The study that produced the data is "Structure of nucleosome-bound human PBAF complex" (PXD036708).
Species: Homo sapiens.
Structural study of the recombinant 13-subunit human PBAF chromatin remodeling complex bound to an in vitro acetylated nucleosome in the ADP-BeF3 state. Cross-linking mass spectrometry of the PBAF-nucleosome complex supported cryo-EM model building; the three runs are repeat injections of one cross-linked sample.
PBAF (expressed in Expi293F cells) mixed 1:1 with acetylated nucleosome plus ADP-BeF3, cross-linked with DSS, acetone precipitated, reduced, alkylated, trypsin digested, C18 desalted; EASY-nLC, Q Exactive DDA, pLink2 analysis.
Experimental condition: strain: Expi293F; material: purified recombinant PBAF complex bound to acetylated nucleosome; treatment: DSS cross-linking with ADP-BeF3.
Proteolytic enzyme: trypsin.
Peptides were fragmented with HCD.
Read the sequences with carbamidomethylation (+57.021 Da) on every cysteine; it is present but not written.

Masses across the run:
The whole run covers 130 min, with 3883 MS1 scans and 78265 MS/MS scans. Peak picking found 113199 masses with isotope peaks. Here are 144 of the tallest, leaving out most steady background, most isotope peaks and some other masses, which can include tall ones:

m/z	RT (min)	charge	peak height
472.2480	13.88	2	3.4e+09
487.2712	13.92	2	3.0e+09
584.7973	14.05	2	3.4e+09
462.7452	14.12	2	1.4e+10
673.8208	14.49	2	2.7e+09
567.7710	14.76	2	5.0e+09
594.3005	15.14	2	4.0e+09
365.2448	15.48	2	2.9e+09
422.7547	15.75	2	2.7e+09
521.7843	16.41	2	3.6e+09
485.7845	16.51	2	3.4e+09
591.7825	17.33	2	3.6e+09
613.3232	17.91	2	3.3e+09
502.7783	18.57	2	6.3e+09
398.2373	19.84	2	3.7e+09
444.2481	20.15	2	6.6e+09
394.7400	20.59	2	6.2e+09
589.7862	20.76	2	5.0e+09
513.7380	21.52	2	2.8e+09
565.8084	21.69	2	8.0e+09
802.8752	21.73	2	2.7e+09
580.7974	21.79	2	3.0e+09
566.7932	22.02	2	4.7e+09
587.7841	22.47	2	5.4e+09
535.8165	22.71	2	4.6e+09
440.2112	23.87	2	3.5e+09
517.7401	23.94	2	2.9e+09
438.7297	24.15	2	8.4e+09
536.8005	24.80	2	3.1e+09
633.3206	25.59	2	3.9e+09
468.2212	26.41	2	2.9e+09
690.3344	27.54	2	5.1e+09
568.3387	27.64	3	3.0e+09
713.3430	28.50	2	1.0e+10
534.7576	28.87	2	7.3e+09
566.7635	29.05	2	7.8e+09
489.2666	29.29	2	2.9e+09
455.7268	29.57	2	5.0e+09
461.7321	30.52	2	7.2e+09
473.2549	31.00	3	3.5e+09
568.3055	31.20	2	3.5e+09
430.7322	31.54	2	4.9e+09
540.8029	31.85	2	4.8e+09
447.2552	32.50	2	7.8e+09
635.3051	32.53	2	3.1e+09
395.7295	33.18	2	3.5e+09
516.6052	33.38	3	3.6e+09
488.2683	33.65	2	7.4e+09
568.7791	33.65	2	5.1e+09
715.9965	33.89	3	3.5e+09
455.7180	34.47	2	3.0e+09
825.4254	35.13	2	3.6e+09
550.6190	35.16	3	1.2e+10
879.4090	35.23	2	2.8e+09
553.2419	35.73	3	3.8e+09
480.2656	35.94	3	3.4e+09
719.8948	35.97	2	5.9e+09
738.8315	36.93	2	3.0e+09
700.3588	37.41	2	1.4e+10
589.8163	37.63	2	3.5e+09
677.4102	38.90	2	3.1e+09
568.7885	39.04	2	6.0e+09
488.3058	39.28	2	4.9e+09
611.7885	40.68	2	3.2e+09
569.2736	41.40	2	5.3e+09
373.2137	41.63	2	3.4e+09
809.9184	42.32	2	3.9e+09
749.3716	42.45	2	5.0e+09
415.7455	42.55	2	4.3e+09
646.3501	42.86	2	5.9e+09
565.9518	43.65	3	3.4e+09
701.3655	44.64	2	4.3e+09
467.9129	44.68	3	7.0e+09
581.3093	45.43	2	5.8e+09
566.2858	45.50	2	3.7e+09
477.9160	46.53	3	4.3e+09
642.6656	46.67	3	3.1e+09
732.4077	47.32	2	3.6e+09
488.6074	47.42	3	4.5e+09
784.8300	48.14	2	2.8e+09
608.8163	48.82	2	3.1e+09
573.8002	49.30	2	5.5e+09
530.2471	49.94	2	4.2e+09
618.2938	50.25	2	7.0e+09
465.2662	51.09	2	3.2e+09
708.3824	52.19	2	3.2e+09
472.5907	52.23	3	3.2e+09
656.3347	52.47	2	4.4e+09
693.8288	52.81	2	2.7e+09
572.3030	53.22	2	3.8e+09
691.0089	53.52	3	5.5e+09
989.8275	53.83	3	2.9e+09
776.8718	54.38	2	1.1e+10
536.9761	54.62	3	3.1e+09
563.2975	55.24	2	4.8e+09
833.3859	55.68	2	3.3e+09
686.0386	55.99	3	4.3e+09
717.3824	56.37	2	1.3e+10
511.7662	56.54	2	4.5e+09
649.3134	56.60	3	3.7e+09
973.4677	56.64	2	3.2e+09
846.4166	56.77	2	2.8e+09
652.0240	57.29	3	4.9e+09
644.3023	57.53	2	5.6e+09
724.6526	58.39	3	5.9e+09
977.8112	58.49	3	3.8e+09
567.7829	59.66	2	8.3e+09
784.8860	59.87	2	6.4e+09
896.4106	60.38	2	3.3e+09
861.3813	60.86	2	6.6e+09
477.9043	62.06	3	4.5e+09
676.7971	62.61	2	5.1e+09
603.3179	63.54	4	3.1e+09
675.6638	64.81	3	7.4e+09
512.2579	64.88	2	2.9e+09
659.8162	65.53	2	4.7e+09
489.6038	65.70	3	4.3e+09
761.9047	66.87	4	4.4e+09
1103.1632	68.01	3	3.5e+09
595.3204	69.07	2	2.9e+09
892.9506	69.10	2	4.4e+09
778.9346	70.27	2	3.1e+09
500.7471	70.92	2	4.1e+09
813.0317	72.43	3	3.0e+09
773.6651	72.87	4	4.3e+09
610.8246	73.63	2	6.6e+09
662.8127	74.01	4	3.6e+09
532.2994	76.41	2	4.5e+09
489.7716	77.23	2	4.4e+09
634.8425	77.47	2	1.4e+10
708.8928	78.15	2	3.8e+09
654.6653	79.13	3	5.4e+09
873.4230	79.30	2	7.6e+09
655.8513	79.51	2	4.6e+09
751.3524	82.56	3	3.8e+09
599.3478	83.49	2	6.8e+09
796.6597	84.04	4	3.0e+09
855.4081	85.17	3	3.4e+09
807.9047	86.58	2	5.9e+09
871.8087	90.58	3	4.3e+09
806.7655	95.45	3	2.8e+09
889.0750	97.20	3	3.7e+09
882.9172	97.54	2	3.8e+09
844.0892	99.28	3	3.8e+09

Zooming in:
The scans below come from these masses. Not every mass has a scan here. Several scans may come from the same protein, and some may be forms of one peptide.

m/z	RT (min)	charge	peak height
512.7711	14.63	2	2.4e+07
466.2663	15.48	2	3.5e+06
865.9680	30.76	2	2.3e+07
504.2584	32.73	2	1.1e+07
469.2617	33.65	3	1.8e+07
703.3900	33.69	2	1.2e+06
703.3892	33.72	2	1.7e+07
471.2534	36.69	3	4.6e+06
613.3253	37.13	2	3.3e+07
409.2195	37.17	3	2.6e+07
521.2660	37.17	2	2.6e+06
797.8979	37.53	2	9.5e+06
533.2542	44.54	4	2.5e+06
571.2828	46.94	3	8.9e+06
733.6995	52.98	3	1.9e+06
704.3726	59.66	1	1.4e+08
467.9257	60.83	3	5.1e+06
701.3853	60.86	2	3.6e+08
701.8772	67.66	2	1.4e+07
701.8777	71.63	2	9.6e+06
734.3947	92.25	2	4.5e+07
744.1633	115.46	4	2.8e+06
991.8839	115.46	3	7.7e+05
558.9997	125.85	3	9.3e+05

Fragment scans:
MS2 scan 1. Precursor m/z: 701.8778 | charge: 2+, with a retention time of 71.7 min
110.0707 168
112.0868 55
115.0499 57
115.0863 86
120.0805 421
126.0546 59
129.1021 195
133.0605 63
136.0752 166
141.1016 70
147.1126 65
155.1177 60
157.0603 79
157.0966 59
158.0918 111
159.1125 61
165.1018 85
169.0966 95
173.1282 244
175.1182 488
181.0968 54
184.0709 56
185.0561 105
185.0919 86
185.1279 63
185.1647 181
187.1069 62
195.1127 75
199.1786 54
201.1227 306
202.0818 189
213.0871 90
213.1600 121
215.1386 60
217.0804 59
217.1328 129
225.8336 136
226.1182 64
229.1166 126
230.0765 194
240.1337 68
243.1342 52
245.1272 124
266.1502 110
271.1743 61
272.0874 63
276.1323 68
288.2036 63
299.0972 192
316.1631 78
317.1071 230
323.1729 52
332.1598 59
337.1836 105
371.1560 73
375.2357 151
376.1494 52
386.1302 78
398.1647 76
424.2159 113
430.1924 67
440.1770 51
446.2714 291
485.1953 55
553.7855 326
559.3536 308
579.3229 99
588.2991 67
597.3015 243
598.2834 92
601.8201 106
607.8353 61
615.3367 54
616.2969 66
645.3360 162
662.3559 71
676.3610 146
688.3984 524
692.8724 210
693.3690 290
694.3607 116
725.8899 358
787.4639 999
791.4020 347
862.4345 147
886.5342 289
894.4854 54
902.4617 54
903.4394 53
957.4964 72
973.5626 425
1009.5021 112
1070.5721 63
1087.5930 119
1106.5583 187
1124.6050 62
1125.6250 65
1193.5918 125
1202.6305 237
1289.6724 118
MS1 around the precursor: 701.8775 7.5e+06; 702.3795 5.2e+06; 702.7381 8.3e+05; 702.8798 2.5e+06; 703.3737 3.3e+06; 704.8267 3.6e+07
Peak annotations: Imm-R-NH3 112.0868 | y1-NH3 158.0918 | int SV-CO 159.1125 | int SV-H2O 169.0966 | a2 173.1282 | y1 175.1182 | int NS-H2O 184.0709 | int IA 185.1279 | int SV 187.1069 | b2 201.1227 | int NS 202.0818 | int EI-CO 215.1386 | int VE 229.1166 | int N(+0.98)N 230.0765 | int EI 243.1342 | y2-NH3 271.1743 | y2 288.2036 | int SN(+0.98)N-H2O 299.0972 | int SN(+0.98)N 317.1071 | y3 375.2357 | b4 430.1924 | y4 446.2714 | y5 559.3536 | a6 588.2991 | b6-H2O 598.2834 | y11^2 601.8201 | b6 616.2969 | y12^2 645.3360 | y6 688.3984 | precursor-H2O^2 692.8724 | precursor-NH3^2 693.3690 | y7 787.4639 | y8 886.5342 | b9 957.4964 | y9 973.5626 | y10-NH3 1070.5721 | y11 1202.6305 | y12 1289.6724
Peptide call: LSN(+0.98)NSVVEIASLR
Reliability: more likely than not
Not ruled out: LSNN(+0.98)SVVEIASLR (less likely)
From: Microspherule protein 1 (MCRS1, Q96EZ8)

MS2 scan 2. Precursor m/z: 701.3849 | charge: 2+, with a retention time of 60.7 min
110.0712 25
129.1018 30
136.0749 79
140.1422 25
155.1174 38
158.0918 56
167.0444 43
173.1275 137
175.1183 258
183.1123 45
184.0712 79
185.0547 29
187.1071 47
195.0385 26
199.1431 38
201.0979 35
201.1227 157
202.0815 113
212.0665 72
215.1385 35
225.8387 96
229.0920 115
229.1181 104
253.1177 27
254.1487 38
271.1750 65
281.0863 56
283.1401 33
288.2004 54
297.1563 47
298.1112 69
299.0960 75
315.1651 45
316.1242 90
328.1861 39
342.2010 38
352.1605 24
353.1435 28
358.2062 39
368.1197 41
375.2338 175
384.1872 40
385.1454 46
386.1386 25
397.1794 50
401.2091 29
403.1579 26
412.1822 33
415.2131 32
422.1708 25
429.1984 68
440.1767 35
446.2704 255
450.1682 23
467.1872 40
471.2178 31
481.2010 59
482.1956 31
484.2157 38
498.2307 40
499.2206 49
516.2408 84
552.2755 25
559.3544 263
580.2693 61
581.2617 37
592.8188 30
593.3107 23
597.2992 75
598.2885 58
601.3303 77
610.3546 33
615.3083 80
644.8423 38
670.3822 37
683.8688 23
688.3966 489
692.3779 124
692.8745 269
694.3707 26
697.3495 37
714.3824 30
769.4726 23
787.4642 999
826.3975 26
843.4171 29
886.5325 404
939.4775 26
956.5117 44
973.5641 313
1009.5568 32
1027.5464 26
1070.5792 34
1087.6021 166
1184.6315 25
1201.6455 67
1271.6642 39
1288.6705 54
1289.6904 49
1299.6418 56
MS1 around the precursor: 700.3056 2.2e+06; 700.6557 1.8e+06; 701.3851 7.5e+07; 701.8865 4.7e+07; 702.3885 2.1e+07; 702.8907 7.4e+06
Peak annotations: y1-NH3 158.0918 | a2 173.1275 | y1 175.1183 | b2-H2O 183.1123 | int SN-H2O 184.0712 | int SV 187.1071 | int VV 199.1431 | int NN-CO 201.0979 | b2 201.1227 | int SN 202.0815 | int NN 229.0920 | int VE 229.1181 | y2-NH3 271.1750 | y2 288.2004 | b3-H2O 297.1563 | int SNN-H2O 298.1112 | b3 315.1651 | int SNN 316.1242 | int VVE 328.1861 | int VEI 342.2010 | y3-NH3 358.2062 | y3 375.2338 | int SNNS 403.1579 | b4-NH3 412.1822 | y4 446.2704 | b5-H2O 498.2307 | b5 516.2408 | y5 559.3544 | y11-NH3^2 592.8188 | b6-H2O 597.2992 | y11^2 601.3303 | b6 615.3083 | y12^2 644.8423 | y6-H2O 670.3822 | y6 688.3966 | precursor-H2O^2 692.3779 | precursor-NH3^2 692.8745 | b7-NH3 697.3495 | b7 714.3824 | y7 787.4642 | b8-NH3 826.3975 | b8 843.4171 | y8 886.5325 | b9-NH3 939.4775 | y9 973.5641 | b10 1027.5464 | y10-NH3 1070.5792 | y10 1087.6021 | y11-NH3 1184.6315 | y11 1201.6455 | y12-NH3 1271.6642 | y12 1288.6705
Peptide call: LSNNSVVEIASLR
Reliability: almost certain
From: Microspherule protein 1 (MCRS1, Q96EZ8)

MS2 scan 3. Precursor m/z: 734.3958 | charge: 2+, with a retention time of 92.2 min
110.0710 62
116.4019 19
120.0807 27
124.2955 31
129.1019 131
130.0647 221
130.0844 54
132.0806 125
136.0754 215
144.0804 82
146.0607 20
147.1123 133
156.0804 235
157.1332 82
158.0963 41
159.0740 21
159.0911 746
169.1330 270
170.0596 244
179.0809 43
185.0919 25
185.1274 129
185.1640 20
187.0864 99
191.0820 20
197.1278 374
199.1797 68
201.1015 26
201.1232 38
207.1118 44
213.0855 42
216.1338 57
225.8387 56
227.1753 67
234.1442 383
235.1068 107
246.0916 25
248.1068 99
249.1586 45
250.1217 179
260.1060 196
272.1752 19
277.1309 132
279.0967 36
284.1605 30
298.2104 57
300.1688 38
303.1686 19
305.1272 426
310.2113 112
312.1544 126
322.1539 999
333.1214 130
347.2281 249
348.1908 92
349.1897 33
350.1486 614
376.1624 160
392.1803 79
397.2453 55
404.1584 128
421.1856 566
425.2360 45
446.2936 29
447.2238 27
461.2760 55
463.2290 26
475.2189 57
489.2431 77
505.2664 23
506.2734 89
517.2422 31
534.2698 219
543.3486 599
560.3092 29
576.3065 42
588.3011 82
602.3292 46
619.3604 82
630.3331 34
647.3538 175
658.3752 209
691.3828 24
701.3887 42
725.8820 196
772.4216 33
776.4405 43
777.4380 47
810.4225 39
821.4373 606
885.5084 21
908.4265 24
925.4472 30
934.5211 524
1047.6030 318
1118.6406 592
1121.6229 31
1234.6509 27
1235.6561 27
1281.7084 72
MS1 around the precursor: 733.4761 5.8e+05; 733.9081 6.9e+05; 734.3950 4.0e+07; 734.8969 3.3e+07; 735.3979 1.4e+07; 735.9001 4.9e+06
Peak annotations: y1-H2O 129.1019 | y1-NH3 130.0844 | Imm-Y 136.0754 | y1 147.1123 | int AL-CO 157.1332 | Imm-W 159.0911 | int PV-CO 169.1330 | int DP-CO 185.0919 | int AL 185.1274 | int PV 197.1278 | int LL-CO 199.1797 | int IS 201.1232 | int YA-CO 207.1118 | int DP 213.0855 | y2-H2O 216.1338 | int LL 227.1753 | y2 234.1442 | int YA 235.1068 | int YD 279.0967 | int ALL 298.2104 | int PVI 310.2113 | int DPV 312.1544 | a2 322.1539 | y3 347.2281 | int YAL 348.1908 | b2 350.1486 | int LYD 392.1803 | int PVIS 397.2453 | b3 421.1856 | int DPVI 425.2360 | y4 446.2936 | int YALL 461.2760 | int YDPV 475.2189 | int LLYD 505.2664 | a4 506.2734 | b4 534.2698 | y5 543.3486 | a5 619.3604 | b5 647.3538 | y6 658.3752 | precursor-NH3^2 725.8820 | b6 810.4225 | y7 821.4373 | b7 925.4472 | y8 934.5211 | y9 1047.6030 | y10 1118.6406 | b10 1234.6509 | b10 M+1 1235.6561 | y11 1281.7084
Peptide call: WYALLYDPVISK
Reliability: almost certain
From: Microspherule protein 1 (MCRS1, Q96EZ8)

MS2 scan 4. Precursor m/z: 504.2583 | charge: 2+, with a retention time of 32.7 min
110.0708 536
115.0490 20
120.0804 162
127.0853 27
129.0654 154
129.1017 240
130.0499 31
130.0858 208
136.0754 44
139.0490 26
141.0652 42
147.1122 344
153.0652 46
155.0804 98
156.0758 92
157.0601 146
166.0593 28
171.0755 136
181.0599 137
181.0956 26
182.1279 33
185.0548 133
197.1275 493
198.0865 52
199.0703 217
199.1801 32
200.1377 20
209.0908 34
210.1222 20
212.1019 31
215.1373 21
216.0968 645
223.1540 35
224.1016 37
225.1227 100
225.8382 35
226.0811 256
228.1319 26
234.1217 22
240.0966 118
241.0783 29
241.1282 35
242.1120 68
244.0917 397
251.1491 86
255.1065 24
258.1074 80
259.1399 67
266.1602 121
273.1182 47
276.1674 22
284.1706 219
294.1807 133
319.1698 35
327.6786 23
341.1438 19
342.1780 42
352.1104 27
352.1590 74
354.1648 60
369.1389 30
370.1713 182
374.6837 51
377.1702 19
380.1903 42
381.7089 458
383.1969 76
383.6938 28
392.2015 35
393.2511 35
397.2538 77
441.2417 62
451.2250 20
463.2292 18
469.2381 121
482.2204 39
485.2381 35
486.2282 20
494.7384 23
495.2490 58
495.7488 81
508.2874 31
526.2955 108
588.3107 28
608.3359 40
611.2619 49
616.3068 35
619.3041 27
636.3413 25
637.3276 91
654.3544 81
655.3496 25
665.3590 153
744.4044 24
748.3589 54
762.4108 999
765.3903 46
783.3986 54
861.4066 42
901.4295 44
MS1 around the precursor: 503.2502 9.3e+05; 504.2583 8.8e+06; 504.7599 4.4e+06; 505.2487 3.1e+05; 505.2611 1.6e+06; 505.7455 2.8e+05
Peak annotations: Imm-H 110.0708 | y1-H2O 129.1017 | y1-NH3 130.0858 | y1 147.1122 | a2 197.1275 | b2 225.1227 | y2-H2O 266.1602 | y2 284.1706 | y5-NH3^2 319.1698 | y5^2 327.6786 | b3 354.1648 | int ELH 380.1903 | y6-H2O^2 383.1969 | y6^2 392.2015 | y3 397.2538 | b4 482.2204 | precursor-H2O^2 495.2490 | precursor-NH3^2 495.7488 | y4-H2O 508.2874 | y4 526.2955 | b5 611.2619 | y5-H2O 636.3413 | y5-NH3 637.3276 | y5 654.3544 | y6-H2O 765.3903 | y6 783.3986 | b7 861.4066
Peptide call: (-17.03)-QLEQELHK
Reliability: almost certain
From: Microspherule protein 1 (MCRS1, Q96EZ8)

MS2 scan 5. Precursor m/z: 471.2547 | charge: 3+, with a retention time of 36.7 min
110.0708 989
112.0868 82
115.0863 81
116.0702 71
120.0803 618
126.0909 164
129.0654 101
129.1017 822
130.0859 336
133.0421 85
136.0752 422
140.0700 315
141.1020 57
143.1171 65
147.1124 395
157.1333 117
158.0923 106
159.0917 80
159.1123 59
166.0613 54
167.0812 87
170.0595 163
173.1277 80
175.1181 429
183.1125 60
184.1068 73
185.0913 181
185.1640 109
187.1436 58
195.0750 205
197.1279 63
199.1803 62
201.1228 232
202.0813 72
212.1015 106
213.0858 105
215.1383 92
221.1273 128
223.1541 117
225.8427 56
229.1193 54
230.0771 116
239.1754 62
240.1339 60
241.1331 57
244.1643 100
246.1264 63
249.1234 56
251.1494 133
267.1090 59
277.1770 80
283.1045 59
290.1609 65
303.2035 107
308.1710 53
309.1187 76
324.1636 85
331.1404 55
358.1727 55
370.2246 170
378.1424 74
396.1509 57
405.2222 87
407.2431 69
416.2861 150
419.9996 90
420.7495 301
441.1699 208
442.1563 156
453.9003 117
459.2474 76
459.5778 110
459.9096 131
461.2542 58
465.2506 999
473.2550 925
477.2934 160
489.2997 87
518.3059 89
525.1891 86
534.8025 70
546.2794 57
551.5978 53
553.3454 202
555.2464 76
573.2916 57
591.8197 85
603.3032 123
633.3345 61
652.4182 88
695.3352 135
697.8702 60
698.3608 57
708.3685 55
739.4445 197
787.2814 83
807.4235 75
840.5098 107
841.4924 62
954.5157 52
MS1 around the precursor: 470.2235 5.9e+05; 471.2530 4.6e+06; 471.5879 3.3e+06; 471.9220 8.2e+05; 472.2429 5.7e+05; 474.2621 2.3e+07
Peak annotations: Imm-H 110.0708 | y1-H2O 129.1017 | y1-NH3 130.0859 | y1 147.1124 | b2-H2O 212.1015 | b2-NH3 213.0858 | y5^2 277.1770 | y3 303.2035 | int HLG 308.1710 | int SVH 324.1636 | y7^2 370.2246 | int VHLG 407.2431 | y4 416.2861 | y8^2 420.7495 | b4-H2O 441.1699 | b4-NH3 442.1563 | precursor-H2O^3 465.2506 | y9^2 477.2934 | y10^2 534.8025 | b10-H2O^2 546.2794 | y5 553.3454 | b5-NH3 555.2464 | y11^2 591.8197 | b12^2 633.3345 | y6 652.4182 | y7 739.4445 | y8 840.5098
Peptide call: QTNDLTSVHLGVK
Reliability: almost certain
From: Microspherule protein 1 (MCRS1, Q96EZ8)

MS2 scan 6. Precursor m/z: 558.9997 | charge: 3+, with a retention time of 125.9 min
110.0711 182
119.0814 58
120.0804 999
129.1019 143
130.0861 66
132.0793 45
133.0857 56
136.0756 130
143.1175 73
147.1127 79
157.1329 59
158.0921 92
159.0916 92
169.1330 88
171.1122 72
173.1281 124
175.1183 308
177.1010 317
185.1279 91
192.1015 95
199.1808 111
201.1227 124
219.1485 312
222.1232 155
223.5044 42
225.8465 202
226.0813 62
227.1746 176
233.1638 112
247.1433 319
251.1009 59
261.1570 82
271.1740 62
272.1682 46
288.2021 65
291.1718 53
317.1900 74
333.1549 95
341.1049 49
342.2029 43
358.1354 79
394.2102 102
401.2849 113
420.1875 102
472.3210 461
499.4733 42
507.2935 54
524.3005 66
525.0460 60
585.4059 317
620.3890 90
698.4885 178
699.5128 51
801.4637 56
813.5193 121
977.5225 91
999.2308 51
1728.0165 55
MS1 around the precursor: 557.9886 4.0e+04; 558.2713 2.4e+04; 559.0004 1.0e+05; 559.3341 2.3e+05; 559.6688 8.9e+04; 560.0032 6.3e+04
Peak annotations: Imm-F 120.0804 | int IA-CO 157.1329 | y1-NH3 158.0921 | y1 175.1183 | int IA 185.1279 | int LI-CO 199.1808 | a2 219.1485 | int LI 227.1746 | int FL-CO 233.1638 | b2 247.1433 | int FL 261.1570 | y2-NH3 271.1740 | y2 288.2021 | int DLI 342.2029 | int NQD 358.1354 | b3 394.2102 | y3 401.2849 | y4 472.3210 | b4 507.2935 | y5 585.4059 | y6 698.4885 | y7 813.5193
Peptide call: FVFLINQDLIALIR
Reliability: almost certain
From: Microspherule protein 1 (MCRS1, Q96EZ8)

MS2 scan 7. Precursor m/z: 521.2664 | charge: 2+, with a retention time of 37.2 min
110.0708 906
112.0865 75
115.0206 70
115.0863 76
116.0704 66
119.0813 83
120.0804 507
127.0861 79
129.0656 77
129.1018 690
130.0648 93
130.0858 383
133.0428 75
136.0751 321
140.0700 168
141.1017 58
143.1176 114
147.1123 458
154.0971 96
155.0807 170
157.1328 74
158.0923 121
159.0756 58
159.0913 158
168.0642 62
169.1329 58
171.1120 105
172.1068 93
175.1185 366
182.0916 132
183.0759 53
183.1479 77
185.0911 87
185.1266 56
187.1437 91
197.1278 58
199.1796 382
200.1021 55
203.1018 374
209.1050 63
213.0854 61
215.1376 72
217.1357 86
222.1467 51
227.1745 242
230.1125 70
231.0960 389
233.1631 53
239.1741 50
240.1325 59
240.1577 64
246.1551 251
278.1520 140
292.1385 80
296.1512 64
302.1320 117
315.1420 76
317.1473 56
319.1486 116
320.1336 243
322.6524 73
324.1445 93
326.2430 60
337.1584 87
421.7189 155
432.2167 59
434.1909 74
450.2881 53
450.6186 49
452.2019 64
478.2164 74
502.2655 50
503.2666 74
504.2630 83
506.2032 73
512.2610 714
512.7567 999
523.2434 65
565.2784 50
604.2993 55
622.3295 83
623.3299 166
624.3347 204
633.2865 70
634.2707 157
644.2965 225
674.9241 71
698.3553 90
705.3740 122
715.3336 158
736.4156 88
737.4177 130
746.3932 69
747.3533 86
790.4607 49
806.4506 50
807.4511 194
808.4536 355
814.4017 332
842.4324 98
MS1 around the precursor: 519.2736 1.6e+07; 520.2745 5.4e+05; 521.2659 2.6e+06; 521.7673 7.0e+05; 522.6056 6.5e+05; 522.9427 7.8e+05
Peak annotations: Imm-H 110.0708 | y1-H2O 129.1018 | y1-NH3 130.0858 | y1 147.1123 | Imm-W 159.0913 | a2 172.1068 | b2-H2O 182.0916 | b2-NH3 183.0759 | b2 200.1021 | y2 278.1520 | b5-H2O^2 317.1473 | b3-H2O 319.1486 | b3-NH3 320.1336 | b3 337.1584 | y6^2 421.7189 | int HWQ 452.2019 | y4-NH3 502.2655 | precursor-H2O^2 512.2610 | precursor-NH3^2 512.7567 | b4 523.2434 | b5-H2O 633.2865 | b5-NH3 634.2707 | y5 705.3740 | b6-NH3 747.3533 | y6 842.4324
Peptide call: QAHWQLMK
Reliability: highly likely
From: Microspherule protein 1 (MCRS1, Q96EZ8)

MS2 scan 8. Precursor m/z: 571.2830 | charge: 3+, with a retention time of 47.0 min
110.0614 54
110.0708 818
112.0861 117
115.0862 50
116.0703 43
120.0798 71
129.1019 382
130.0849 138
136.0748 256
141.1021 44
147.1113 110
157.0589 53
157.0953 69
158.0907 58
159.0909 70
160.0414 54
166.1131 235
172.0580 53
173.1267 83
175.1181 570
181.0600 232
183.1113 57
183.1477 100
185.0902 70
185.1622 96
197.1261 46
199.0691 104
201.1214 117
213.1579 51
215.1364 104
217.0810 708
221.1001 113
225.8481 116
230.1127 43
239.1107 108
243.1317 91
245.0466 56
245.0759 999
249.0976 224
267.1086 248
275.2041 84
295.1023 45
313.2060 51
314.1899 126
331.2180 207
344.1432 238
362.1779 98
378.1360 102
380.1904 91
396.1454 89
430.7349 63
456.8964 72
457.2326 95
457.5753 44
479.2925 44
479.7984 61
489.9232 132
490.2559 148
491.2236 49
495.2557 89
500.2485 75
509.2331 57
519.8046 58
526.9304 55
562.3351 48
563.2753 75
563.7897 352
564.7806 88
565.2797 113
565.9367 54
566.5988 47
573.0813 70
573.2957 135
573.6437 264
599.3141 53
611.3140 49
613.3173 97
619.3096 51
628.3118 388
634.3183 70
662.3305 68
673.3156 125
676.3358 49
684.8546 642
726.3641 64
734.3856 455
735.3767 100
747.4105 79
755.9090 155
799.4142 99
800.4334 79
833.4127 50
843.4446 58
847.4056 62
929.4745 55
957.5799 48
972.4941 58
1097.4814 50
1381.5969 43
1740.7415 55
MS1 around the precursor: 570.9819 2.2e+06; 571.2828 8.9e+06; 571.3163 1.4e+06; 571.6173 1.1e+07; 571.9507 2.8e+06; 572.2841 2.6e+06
Peak annotations: Imm-H 110.0708 | Imm-R-NH3 112.0861 | y1-NH3 158.0907 | y2^2 166.1131 | y1 175.1181 | int VL-CO 185.1622 | int VL 213.1579 | int LE-CO 215.1364 | a2 217.0810 | int EH-CO 239.1107 | int LE 243.1317 | b2 245.0759 | int EH-H2O 249.0976 | int EH 267.1086 | y2-H2O 313.2060 | y2-NH3 314.1899 | y2 331.2180 | b3 344.1432 | int LEH-H2O 362.1779 | int LEH 380.1904 | y7^2 430.7349 | y12^3 489.9232 | y12^3 M+1 490.2559 | y8^2 495.2557 | int LEHE 509.2331 | y9^2 563.7897 | precursor-H2O^3 565.2797 | y10-H2O^2 619.3096 | y10^2 628.3118 | y11-NH3^2 676.3358 | y11^2 684.8546 | y12^2 734.3856 | y7-NH3 843.4446 | y8-NH3 972.4941
Peptide call: DEVLEHELMVADRR
Reliability: almost certain
From: Microspherule protein 1 (MCRS1, Q96EZ8)

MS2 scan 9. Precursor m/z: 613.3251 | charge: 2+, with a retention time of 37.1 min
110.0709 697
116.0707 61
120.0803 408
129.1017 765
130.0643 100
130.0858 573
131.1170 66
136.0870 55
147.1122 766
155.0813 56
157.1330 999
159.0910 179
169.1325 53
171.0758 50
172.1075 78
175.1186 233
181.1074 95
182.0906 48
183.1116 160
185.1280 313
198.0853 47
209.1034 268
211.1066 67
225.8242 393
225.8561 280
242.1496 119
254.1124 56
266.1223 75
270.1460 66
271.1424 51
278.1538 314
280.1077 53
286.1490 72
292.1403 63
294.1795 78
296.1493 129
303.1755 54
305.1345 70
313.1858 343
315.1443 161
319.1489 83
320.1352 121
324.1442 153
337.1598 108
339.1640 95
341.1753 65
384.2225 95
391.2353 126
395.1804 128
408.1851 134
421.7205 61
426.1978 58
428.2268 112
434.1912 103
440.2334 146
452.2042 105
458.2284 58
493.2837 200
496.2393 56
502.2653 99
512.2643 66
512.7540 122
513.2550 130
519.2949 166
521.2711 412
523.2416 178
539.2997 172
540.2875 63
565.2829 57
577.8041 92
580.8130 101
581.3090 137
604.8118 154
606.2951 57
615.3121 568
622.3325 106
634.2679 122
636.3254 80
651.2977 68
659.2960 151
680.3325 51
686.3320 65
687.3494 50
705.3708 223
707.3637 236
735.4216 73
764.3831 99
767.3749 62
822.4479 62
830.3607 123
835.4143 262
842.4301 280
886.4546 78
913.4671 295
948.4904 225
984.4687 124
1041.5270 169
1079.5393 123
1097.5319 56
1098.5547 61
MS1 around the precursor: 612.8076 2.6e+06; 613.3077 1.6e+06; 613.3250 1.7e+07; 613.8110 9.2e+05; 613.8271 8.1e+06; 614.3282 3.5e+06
Against scan 7, this peptide measures about 184.12 Da heavier. The peaks in common include scan 7's y1, y2, y5, y6 and y6^2. Moved by the same mass: scan 7's b2 to 384.2225 (b4 here), b4 to 707.3637 (b6 here).
Peak annotations: Imm-H 110.0709 | y1-H2O 129.1017 | y1-NH3 130.0858 | y1 147.1122 | a2 157.1330 | Imm-W 159.0910 | int AH-CO 181.1074 | b2 185.1280 | int AH 209.1034 | int LQ 242.1496 | y2 278.1538 | int HW-CO 296.1493 | b3 313.1858 | int WQ 315.1443 | int HW 324.1442 | int QAH 337.1598 | b4 384.2225 | y3 391.2353 | int AHW 395.1804 | y6^2 421.7205 | int WQL 428.2268 | int HWQ 452.2042 | y4-NH3 502.2653 | y8-NH3^2 512.7540 | y8-NH3^2 M+1 513.2550 | y4 519.2949 | y8^2 521.2711 | int QAHW 523.2416 | int HWQL 565.2829 | y9^2 577.8041 | precursor-NH3^2 604.8118 | y5 705.3708 | b6 707.3637 | b7 835.4143 | y6 842.4301 | y7 913.4671 | b8 948.4904 | y8 1041.5270 | b9 1079.5393
Peptide call: ALQAHWQLMK
Reliability: almost certain
From: Microspherule protein 1 (MCRS1, Q96EZ8)

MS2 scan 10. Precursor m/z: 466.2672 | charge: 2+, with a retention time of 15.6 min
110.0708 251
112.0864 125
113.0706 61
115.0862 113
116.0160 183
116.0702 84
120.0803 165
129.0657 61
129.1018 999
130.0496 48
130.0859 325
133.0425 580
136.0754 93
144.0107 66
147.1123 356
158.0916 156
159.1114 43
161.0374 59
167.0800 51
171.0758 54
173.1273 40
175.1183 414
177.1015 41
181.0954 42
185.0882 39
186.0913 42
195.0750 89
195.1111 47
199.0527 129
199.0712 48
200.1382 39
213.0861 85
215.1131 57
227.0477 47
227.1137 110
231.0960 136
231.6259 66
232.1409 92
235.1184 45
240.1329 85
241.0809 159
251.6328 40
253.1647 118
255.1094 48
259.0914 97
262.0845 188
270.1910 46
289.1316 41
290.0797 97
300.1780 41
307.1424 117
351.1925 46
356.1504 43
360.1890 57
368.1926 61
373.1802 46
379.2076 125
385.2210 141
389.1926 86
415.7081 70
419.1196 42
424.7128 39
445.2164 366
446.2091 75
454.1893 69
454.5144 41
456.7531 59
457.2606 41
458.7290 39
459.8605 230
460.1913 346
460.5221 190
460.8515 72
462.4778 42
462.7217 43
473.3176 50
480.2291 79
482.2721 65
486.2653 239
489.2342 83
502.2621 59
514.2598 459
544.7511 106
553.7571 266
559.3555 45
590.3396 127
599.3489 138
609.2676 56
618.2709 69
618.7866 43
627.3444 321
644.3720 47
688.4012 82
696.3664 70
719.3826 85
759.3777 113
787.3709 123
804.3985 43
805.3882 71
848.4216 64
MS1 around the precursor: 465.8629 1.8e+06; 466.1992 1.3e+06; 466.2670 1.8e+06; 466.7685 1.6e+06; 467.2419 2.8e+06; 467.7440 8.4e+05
Peak annotations: Imm-R-NH3 112.0864 | y1-NH3 158.0916 | y1 175.1183 | y2-NH3 215.1131 | b2-NH3 227.1137 | y2 232.1409 | b3-NH3 356.1504 | b3 373.1802 | b7^2 379.2076 | precursor-H2O^2 457.2606 | b4 486.2653 | y5 559.3555 | y6 688.4012
Peptide call: SREITLGR
Reliability: highly likely
From: Microspherule protein 1 (MCRS1, Q96EZ8)

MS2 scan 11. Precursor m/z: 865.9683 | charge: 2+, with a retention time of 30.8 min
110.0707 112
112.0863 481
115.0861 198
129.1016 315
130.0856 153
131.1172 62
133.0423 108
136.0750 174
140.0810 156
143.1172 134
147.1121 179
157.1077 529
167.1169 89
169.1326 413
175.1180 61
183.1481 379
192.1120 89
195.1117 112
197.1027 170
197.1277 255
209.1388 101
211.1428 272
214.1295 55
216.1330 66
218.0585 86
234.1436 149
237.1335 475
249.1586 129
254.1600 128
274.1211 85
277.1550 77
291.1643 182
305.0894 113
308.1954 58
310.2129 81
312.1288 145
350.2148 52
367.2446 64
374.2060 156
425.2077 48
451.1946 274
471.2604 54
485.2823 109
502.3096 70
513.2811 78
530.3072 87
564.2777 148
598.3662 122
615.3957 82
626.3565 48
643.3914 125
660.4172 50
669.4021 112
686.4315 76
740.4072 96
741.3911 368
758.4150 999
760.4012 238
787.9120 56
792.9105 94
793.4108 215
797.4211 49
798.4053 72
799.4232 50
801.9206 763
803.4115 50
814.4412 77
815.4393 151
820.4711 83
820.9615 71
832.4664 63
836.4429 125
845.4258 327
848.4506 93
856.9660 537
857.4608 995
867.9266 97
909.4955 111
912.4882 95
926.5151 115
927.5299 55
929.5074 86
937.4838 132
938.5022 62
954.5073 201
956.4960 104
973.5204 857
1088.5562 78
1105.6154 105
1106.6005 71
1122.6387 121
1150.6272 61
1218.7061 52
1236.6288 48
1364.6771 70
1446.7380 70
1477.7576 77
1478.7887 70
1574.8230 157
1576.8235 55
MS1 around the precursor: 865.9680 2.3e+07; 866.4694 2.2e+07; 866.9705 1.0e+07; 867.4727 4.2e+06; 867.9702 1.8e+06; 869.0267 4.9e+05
Peak annotations: Imm-R-NH3 112.0863 | y1-H2O 129.1016 | y1-NH3 130.0856 | Imm-C(cam) 133.0423 | Imm-Y 136.0750 | y1 147.1121 | int PV-CO 169.1326 | int PI-CO 183.1481 | int PV 197.1277 | int PI 211.1428 | int GR 214.1295 | y2-H2O 216.1330 | int CG 218.0585 | y2 234.1436 | b2-NH3 237.1335 | int IY-CO 249.1586 | b2 254.1600 | int LC 274.1211 | int IY 277.1550 | y3 291.1643 | int CGS 305.0894 | int PVL 310.2129 | b3-NH3 350.2148 | b3 367.2446 | int PIY 374.2060 | y4 451.1946 | a4 502.3096 | b4-NH3 513.2811 | b4 530.3072 | y5 564.2777 | a5 615.3957 | b5-NH3 626.3565 | b5 643.3914 | b6-H2O 740.4072 | b6-NH3 741.3911 | b6 758.4150 | y7 760.4012 | y14^2 787.9120 | b14^2 792.9105 | b7-H2O 797.4211 | b7-NH3 798.4053 | b7 815.4393 | precursor-H2O^2 856.9660 | precursor-NH3^2 857.4608 | b8-NH3 954.5073 | y9-NH3 956.4960 | y9 973.5204 | y10 1088.5562 | b10-NH3 1150.6272 | y12 1364.6771 | y13 1477.7576 | y14 1574.8230
Peptide call: RPIYIDGRPVLCGSK
Reliability: almost certain
From: Microspherule protein 1 (MCRS1, Q96EZ8)

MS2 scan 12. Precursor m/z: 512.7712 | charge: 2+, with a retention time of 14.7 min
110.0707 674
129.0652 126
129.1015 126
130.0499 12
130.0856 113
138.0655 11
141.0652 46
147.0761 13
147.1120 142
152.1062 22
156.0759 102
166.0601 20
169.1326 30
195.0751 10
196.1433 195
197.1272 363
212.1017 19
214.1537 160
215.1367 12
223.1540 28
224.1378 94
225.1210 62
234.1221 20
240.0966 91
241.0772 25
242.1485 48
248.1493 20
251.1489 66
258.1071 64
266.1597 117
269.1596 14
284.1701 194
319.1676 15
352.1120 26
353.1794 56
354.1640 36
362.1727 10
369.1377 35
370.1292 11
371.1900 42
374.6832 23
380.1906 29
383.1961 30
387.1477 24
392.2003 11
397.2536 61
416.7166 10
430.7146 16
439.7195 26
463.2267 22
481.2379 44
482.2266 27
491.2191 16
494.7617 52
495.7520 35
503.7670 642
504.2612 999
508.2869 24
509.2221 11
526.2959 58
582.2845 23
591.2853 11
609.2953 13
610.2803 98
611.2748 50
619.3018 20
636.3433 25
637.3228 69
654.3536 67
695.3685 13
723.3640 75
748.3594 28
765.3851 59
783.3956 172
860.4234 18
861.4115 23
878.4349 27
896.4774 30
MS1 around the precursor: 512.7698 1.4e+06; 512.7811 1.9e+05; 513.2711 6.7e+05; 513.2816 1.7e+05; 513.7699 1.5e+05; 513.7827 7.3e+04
Against scan 4, this peptide measures about 17.03 Da heavier. The peaks in common include that scan's y1, y2, y3, y4, y5, y6 and y6^2. Shifted by that mass: that scan's b2 to 242.1485, b3 to 371.1900, b7 to 878.4349.
Peak annotations: Imm-H 110.0707 | y1-H2O 129.1015 | y1-NH3 130.0856 | y1 147.1120 | a2 214.1537 | int LH-CO 223.1540 | b2-H2O 224.1378 | b2-NH3 225.1210 | int EQ-H2O 240.0966 | b2 242.1485 | int LH 251.1489 | int EQ 258.1071 | y2-H2O 266.1597 | y2 284.1701 | y5-NH3^2 319.1676 | b3-H2O 353.1794 | b3-NH3 354.1640 | int EQE-H2O 369.1377 | b3 371.1900 | int ELH 380.1906 | y6-H2O^2 383.1961 | int EQE 387.1477 | y6^2 392.2003 | y3 397.2536 | b7-H2O^2 430.7146 | b7^2 439.7195 | b4-H2O 481.2379 | b4-NH3 482.2266 | precursor-H2O^2 503.7670 | precursor-NH3^2 504.2612 | y4-H2O 508.2869 | y4 526.2959 | b5-H2O 610.2803 | y5-H2O 636.3433 | y5-NH3 637.3228 | y5 654.3536 | b6-H2O 723.3640 | y6-H2O 765.3851 | y6 783.3956 | b7-H2O 860.4234 | b7-NH3 861.4115 | b7 878.4349 | y7 896.4774
Peptide call: QLEQELHK
Reliability: almost certain
From: Microspherule protein 1 (MCRS1, Q96EZ8)

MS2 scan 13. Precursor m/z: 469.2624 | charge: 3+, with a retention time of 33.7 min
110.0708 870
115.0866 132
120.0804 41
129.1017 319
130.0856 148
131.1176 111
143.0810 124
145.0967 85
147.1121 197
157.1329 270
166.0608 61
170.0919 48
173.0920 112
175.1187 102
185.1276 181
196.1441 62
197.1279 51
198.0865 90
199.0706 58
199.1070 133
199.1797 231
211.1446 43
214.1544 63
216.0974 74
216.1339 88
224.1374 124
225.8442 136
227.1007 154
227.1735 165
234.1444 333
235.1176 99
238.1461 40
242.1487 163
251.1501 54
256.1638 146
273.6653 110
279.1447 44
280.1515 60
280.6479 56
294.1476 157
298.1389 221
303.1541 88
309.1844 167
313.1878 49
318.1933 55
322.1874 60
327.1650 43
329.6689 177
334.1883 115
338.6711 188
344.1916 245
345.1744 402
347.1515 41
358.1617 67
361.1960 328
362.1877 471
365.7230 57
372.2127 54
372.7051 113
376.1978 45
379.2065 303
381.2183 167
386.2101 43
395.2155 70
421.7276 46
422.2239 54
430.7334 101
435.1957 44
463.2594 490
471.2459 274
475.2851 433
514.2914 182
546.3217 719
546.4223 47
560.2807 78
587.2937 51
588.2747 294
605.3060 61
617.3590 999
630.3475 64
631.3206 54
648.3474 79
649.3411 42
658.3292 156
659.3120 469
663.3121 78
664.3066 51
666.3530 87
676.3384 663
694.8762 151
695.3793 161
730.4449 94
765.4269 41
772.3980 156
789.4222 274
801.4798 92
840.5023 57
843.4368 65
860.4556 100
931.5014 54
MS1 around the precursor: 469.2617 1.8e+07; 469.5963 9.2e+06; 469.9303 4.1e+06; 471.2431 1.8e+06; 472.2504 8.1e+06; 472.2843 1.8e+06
Peak annotations: Imm-H 110.0708 | int AA-CO 115.0866 | y1-H2O 129.1017 | y1-NH3 130.0856 | int AA 143.0810 | y1 147.1121 | int AI-CO 157.1329 | y3-NH3^2 173.0920 | int AI 185.1276 | int QS-H2O 198.0865 | int PE-CO 199.1070 | a2 214.1544 | int QS 216.0974 | y2-H2O 216.1339 | b2-H2O 224.1374 | int PE 227.1007 | y2 234.1444 | int HP 235.1176 | y4^2 238.1461 | b2 242.1487 | int LH 251.1501 | int AIA 256.1638 | y5^2 273.6653 | b5-H2O^2 294.1476 | int PEA 298.1389 | b5^2 303.1541 | y6^2 309.1844 | int AIQ 313.1878 | b6-H2O^2 329.6689 | b6^2 338.6711 | y3-H2O 344.1916 | y3-NH3 345.1744 | b3-H2O 361.1960 | y7^2 365.7230 | b3 379.2065 | b7-H2O^2 386.2101 | b7^2 395.2155 | b8-H2O^2 421.7276 | b8-NH3^2 422.2239 | b8^2 430.7334 | int HPEA 435.1957 | precursor-H2O^3 463.2594 | y4 475.2851 | y10^2 514.2914 | y5 546.3217 | b5-H2O 587.2937 | b5-NH3 588.2747 | b5 605.3060 | y6 617.3590 | a6 648.3474 | b6-H2O 658.3292 | b6-NH3 659.3120 | b6 676.3384 | y7 730.4449 | b7-NH3 772.3980 | b7 789.4222 | y8 801.4798 | b8-NH3 843.4368 | b8 860.4556 | b9 931.5014
Peptide call: QLHPEAIAAIQSK
Reliability: almost certain
From: Microspherule protein 1 (MCRS1, Q96EZ8)

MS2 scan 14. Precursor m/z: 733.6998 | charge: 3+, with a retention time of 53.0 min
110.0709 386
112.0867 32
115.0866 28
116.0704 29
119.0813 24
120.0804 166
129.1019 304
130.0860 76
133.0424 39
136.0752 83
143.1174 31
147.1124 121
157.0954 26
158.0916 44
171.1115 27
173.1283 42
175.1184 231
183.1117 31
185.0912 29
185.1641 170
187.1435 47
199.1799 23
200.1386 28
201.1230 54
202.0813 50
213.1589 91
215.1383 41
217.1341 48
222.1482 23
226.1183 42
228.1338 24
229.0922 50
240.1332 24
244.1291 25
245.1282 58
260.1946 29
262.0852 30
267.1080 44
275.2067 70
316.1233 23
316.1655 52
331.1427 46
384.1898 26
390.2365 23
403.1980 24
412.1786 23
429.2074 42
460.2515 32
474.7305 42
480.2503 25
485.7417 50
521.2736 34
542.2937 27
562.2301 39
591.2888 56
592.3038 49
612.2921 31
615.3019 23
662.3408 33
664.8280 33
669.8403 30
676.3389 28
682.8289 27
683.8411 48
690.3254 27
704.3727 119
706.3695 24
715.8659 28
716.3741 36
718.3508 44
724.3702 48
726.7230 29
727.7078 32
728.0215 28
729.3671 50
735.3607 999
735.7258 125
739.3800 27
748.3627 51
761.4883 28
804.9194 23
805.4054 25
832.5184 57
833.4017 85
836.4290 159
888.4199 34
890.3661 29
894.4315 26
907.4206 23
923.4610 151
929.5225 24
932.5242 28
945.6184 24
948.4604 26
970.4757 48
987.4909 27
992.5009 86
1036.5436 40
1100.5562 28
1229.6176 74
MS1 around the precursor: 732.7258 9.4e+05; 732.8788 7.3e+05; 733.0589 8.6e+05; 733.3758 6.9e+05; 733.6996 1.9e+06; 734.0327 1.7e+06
Peak annotations: Imm-H 110.0709 | Imm-R-NH3 112.0867 | y1-NH3 158.0916 | y1 175.1184 | y4 460.2515 | y8^2 485.7417 | y5 591.2888 | b11^2 683.8411 | y6 704.3727 | precursor-NH3^3 728.0215 | b12^2 748.3627 | b7 888.4199 | y8 970.4757 | b8 987.4909 | b10 1229.6176
Peptide call: LKDMRDEVLEHELMVADR
Reliability: almost certain
From: Microspherule protein 1 (MCRS1, Q96EZ8)

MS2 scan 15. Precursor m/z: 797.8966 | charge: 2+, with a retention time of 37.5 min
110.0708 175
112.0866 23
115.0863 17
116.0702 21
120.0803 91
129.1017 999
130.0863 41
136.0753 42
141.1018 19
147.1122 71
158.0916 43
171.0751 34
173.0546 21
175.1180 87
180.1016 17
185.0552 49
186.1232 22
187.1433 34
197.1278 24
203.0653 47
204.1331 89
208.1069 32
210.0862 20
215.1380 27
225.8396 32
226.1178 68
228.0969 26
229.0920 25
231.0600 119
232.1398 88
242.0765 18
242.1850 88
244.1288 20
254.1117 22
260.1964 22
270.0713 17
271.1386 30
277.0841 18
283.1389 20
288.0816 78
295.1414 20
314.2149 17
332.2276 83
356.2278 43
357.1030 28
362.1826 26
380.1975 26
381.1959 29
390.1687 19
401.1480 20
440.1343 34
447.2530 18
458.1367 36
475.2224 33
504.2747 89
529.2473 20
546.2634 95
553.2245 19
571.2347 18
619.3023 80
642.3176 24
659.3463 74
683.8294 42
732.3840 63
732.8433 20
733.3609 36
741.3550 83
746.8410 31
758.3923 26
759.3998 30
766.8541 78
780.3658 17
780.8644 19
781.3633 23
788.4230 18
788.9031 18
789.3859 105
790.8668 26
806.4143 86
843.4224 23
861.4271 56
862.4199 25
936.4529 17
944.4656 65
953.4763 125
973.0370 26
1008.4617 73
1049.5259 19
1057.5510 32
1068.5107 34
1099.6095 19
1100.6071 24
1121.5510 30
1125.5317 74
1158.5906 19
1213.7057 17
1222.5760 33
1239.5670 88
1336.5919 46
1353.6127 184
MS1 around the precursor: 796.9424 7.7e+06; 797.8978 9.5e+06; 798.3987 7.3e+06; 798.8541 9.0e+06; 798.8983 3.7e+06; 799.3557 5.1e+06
Peak annotations: Imm-R-NH3 112.0866 | Imm-F 120.0803 | y1-NH3 158.0916 | y1 175.1180 | y2 232.1398 | b2 242.1850 | b3 356.2278 | y4 475.2224 | y5 546.2634 | b6 642.3176 | y6 659.3463 | y13-NH3^2 732.8433 | y13^2 741.3550 | precursor-H2O^2 788.9031 | b7 789.3859 | y7 806.4143 | b8 936.4529 | y8 953.4763 | b9 1049.5259 | y9 1068.5107 | y10 1125.5317 | y11 1239.5670 | y12-NH3 1336.5919 | y12 1353.6127
Peptide call: LKNNGDFFIANEGR
Reliability: almost certain
From: Microspherule protein 1 (MCRS1, Q96EZ8)
Probable second peptide in the scan: DDGSTLM(+15.99)EIDGDKGK (2+), giving y1 147.1122 | y2 204.1331 | b2 231.0600 | b3 288.0816 | y3 332.2276 | y4 447.2530 | y5 504.2747 | y6 619.3023 | y7 732.3840 | y8 861.4271 | y9 1008.4617 | y10 1121.5510

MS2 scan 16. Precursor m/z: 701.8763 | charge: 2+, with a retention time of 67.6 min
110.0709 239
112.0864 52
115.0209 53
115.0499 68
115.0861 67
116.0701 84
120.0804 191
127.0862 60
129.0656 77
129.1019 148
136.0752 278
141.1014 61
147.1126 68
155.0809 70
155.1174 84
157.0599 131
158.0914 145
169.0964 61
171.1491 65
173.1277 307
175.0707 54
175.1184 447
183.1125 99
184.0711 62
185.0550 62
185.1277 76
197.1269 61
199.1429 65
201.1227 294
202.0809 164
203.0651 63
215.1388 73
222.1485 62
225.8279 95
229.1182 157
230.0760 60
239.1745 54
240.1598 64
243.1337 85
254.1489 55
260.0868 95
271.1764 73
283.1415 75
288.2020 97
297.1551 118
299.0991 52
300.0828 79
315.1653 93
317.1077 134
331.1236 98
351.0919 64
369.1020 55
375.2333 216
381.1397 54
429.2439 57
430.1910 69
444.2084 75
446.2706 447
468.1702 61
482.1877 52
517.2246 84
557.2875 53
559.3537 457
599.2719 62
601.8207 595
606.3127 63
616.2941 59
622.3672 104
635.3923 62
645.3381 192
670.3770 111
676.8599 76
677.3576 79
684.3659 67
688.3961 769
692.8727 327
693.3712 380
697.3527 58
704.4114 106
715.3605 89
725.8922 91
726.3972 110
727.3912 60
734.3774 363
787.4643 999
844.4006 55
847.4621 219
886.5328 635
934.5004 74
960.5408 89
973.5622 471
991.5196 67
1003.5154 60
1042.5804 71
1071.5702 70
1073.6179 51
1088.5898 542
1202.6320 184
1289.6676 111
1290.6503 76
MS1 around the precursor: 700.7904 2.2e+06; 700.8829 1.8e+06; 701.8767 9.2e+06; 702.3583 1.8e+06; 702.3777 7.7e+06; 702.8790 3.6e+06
Relative to scan 2, this peptide measures about 0.98 Da heavier. Shared peaks include scan 2's y2, y3, y4, y5, y6, y7, y8 and y9. Shifted by that mass: scan 2's b5 to 517.2246, b6 to 616.2941, b7 to 715.3605, b8 to 844.4006, y10 to 1088.5898.
Peak annotations: Imm-R-NH3 112.0864 | y1-NH3 158.0914 | int VV-CO 171.1491 | a2 173.1277 | int N(+0.98)S-CO 175.0707 | y1 175.1184 | b2-H2O 183.1125 | int SN-H2O 184.0711 | int N(+0.98)S-H2O 185.0550 | int IA 185.1277 | int VV 199.1429 | b2 201.1227 | int SN 202.0809 | int N(+0.98)S 203.0651 | int EI-CO 215.1388 | int VE 229.1182 | int NN(+0.98) 230.0760 | int EI 243.1337 | y2-NH3 271.1764 | y2 288.2020 | b3-H2O 297.1551 | int SNN(+0.98)-H2O 299.0991 | b3 315.1653 | int SNN(+0.98) 317.1077 | y3 375.2333 | y4-NH3 429.2439 | b4 430.1910 | y4 446.2706 | b5 517.2246 | y5 559.3537 | y11^2 601.8207 | b6 616.2941 | y12^2 645.3381 | y6 688.3961 | precursor-H2O^2 692.8727 | precursor-NH3^2 693.3712 | b7-H2O 697.3527 | b7 715.3605 | y7 787.4643 | b8 844.4006 | y8 886.5328 | y9 973.5622 | y10-NH3 1071.5702 | y10 1088.5898 | y11 1202.6320 | y12 1289.6676
Peptide call: LSNN(+0.98)SVVEIASLR
Reliability: almost certain
From: Microspherule protein 1 (MCRS1, Q96EZ8)

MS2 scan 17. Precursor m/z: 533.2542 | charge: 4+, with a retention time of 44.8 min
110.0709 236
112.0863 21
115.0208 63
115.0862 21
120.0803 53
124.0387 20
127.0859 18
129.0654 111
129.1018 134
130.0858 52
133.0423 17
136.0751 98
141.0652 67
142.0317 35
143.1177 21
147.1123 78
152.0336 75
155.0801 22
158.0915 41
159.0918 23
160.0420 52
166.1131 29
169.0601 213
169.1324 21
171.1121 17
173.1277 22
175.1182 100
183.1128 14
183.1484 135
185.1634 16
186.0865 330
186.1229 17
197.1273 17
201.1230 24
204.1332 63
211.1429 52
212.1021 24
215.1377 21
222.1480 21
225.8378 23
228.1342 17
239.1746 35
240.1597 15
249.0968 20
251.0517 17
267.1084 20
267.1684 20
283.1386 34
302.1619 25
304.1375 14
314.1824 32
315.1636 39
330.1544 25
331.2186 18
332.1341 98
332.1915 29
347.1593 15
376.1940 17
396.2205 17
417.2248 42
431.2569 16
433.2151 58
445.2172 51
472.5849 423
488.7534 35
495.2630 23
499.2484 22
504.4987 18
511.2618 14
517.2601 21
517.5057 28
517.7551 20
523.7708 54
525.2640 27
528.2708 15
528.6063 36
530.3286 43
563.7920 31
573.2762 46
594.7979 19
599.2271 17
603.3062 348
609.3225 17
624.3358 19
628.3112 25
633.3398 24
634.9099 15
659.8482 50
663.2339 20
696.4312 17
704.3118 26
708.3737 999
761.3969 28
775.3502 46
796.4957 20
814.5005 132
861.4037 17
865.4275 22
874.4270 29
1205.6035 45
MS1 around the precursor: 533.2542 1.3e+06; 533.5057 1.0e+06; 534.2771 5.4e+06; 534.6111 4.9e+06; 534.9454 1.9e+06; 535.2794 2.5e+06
Against scan 8, the neutral mass is about 418.16 Da heavier. The peaks in common include scan 8's y1, y2, y2^2, y8^2, y9^2 and y10^2. Shifted by that mass: scan 8's b2 to 663.2339 (b5 here).
Peak annotations: Imm-H 110.0709 | Imm-R-NH3 112.0863 | y1-NH3 158.0915 | y2^2 166.1131 | y1 175.1182 | y2 331.2186 | y9^3 376.1940 | y8^2 495.2630 | y16^4 504.4987 | y9^2 563.7920 | y10^2 628.3112 | b5 663.2339
Peptide call: DM(+15.99)RDEVLEHELMVADRR
Reliability: highly likely
From: Microspherule protein 1 (MCRS1, Q96EZ8)

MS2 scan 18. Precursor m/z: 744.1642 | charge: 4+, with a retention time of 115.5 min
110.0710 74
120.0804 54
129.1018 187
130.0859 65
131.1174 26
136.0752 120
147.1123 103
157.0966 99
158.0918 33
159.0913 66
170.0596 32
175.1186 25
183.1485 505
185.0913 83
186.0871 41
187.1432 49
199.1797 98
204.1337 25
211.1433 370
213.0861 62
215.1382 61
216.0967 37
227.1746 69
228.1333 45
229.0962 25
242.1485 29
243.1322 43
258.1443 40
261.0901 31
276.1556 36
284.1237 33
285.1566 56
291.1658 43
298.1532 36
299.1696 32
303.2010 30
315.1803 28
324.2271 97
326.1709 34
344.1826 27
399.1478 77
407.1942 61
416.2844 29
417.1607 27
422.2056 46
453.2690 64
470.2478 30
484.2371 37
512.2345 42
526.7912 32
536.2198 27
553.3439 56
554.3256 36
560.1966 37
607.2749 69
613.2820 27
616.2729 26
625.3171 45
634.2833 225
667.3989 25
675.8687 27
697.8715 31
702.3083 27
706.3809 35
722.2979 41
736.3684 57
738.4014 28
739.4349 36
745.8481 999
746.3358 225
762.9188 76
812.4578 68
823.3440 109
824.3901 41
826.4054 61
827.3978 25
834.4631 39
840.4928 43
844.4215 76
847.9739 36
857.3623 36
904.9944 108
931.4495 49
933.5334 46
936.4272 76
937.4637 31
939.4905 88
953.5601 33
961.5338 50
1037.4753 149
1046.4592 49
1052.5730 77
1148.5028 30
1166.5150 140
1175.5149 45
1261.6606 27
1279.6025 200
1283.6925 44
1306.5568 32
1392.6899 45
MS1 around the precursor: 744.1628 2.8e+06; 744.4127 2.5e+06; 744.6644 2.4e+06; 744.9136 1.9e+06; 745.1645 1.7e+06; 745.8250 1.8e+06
Relative to scan 5, the neutral mass is about 1561.89 Da heavier. The peaks in common include scan 5's y1, y3, y4, y5, y7 and y8.
Peak annotations: Imm-H 110.0710 | y1-H2O 129.1018 | y1-NH3 130.0859 | y1 147.1123 | b2^2 158.0918 | Imm-W 159.0913 | b2-NH3 298.1532 | y3 303.2010 | b2 315.1803 | y4 416.2844 | b8^2 470.2478 | b9^2 526.7912 | y5 553.3439 | b12^2 675.8687 | y13-NH3^2 697.8715 | y13^2 706.3809 | y7 739.4349 | y14^2 762.9188 | y15^2 812.4578 | b7 826.4054 | y8 840.4928 | y16^2 847.9739 | y17^2 904.9944 | b8 939.4905 | y18^2 961.5338 | b9 1052.5730 | y12 1283.6925
Peptide call: WKPADDLLLINAVLQTNDLTSVHLGVK
Reliability: almost certain
From: Microspherule protein 1 (MCRS1, Q96EZ8)

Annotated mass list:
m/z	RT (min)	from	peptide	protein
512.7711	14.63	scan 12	QLEQELHK	MCRS1
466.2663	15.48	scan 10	SREITLGR	MCRS1
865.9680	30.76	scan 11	RPIYIDGRPVLCGSK	MCRS1
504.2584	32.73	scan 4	(-17.03)-QLEQELHK	MCRS1
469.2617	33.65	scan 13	QLHPEAIAAIQSK	MCRS1
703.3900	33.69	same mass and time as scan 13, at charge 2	QLHPEAIAAIQSK	MCRS1
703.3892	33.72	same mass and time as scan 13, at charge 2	QLHPEAIAAIQSK	MCRS1
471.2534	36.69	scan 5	QTNDLTSVHLGVK	MCRS1
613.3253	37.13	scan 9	ALQAHWQLMK	MCRS1
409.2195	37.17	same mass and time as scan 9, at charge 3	ALQAHWQLMK	MCRS1
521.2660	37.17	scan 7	QAHWQLMK	MCRS1
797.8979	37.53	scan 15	LKNNGDFFIANEGR	MCRS1
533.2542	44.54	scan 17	DM(+15.99)RDEVLEHELMVADRR	MCRS1
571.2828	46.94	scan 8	DEVLEHELMVADRR	MCRS1
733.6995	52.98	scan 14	LKDMRDEVLEHELMVADR	MCRS1
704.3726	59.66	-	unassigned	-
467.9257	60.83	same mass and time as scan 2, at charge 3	LSNNSVVEIASLR	MCRS1
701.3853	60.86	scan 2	LSNNSVVEIASLR	MCRS1
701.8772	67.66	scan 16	LSNN(+0.98)SVVEIASLR	MCRS1
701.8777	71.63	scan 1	LSN(+0.98)NSVVEIASLR (site uncertain)	MCRS1
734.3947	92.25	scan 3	WYALLYDPVISK	MCRS1
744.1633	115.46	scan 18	WKPADDLLLINAVLQTNDLTSVHLGVK	MCRS1
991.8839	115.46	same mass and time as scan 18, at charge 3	WKPADDLLLINAVLQTNDLTSVHLGVK	MCRS1
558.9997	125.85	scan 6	FVFLINQDLIALIR	MCRS1

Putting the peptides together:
- Scans 1, 2, 3, 4, 5, 6, 7, 8, 9, 10, 11, 12, 13, 14, 15, 16, 17 and 18: 15 peptides of Microspherule protein 1 (MCRS1, Q96EZ8). These scans cover residues 135-161, 175-186, 194-206, 250-259, 293-311, 318-325, 360-367, 396-424 and 427-453 of its 462 residues.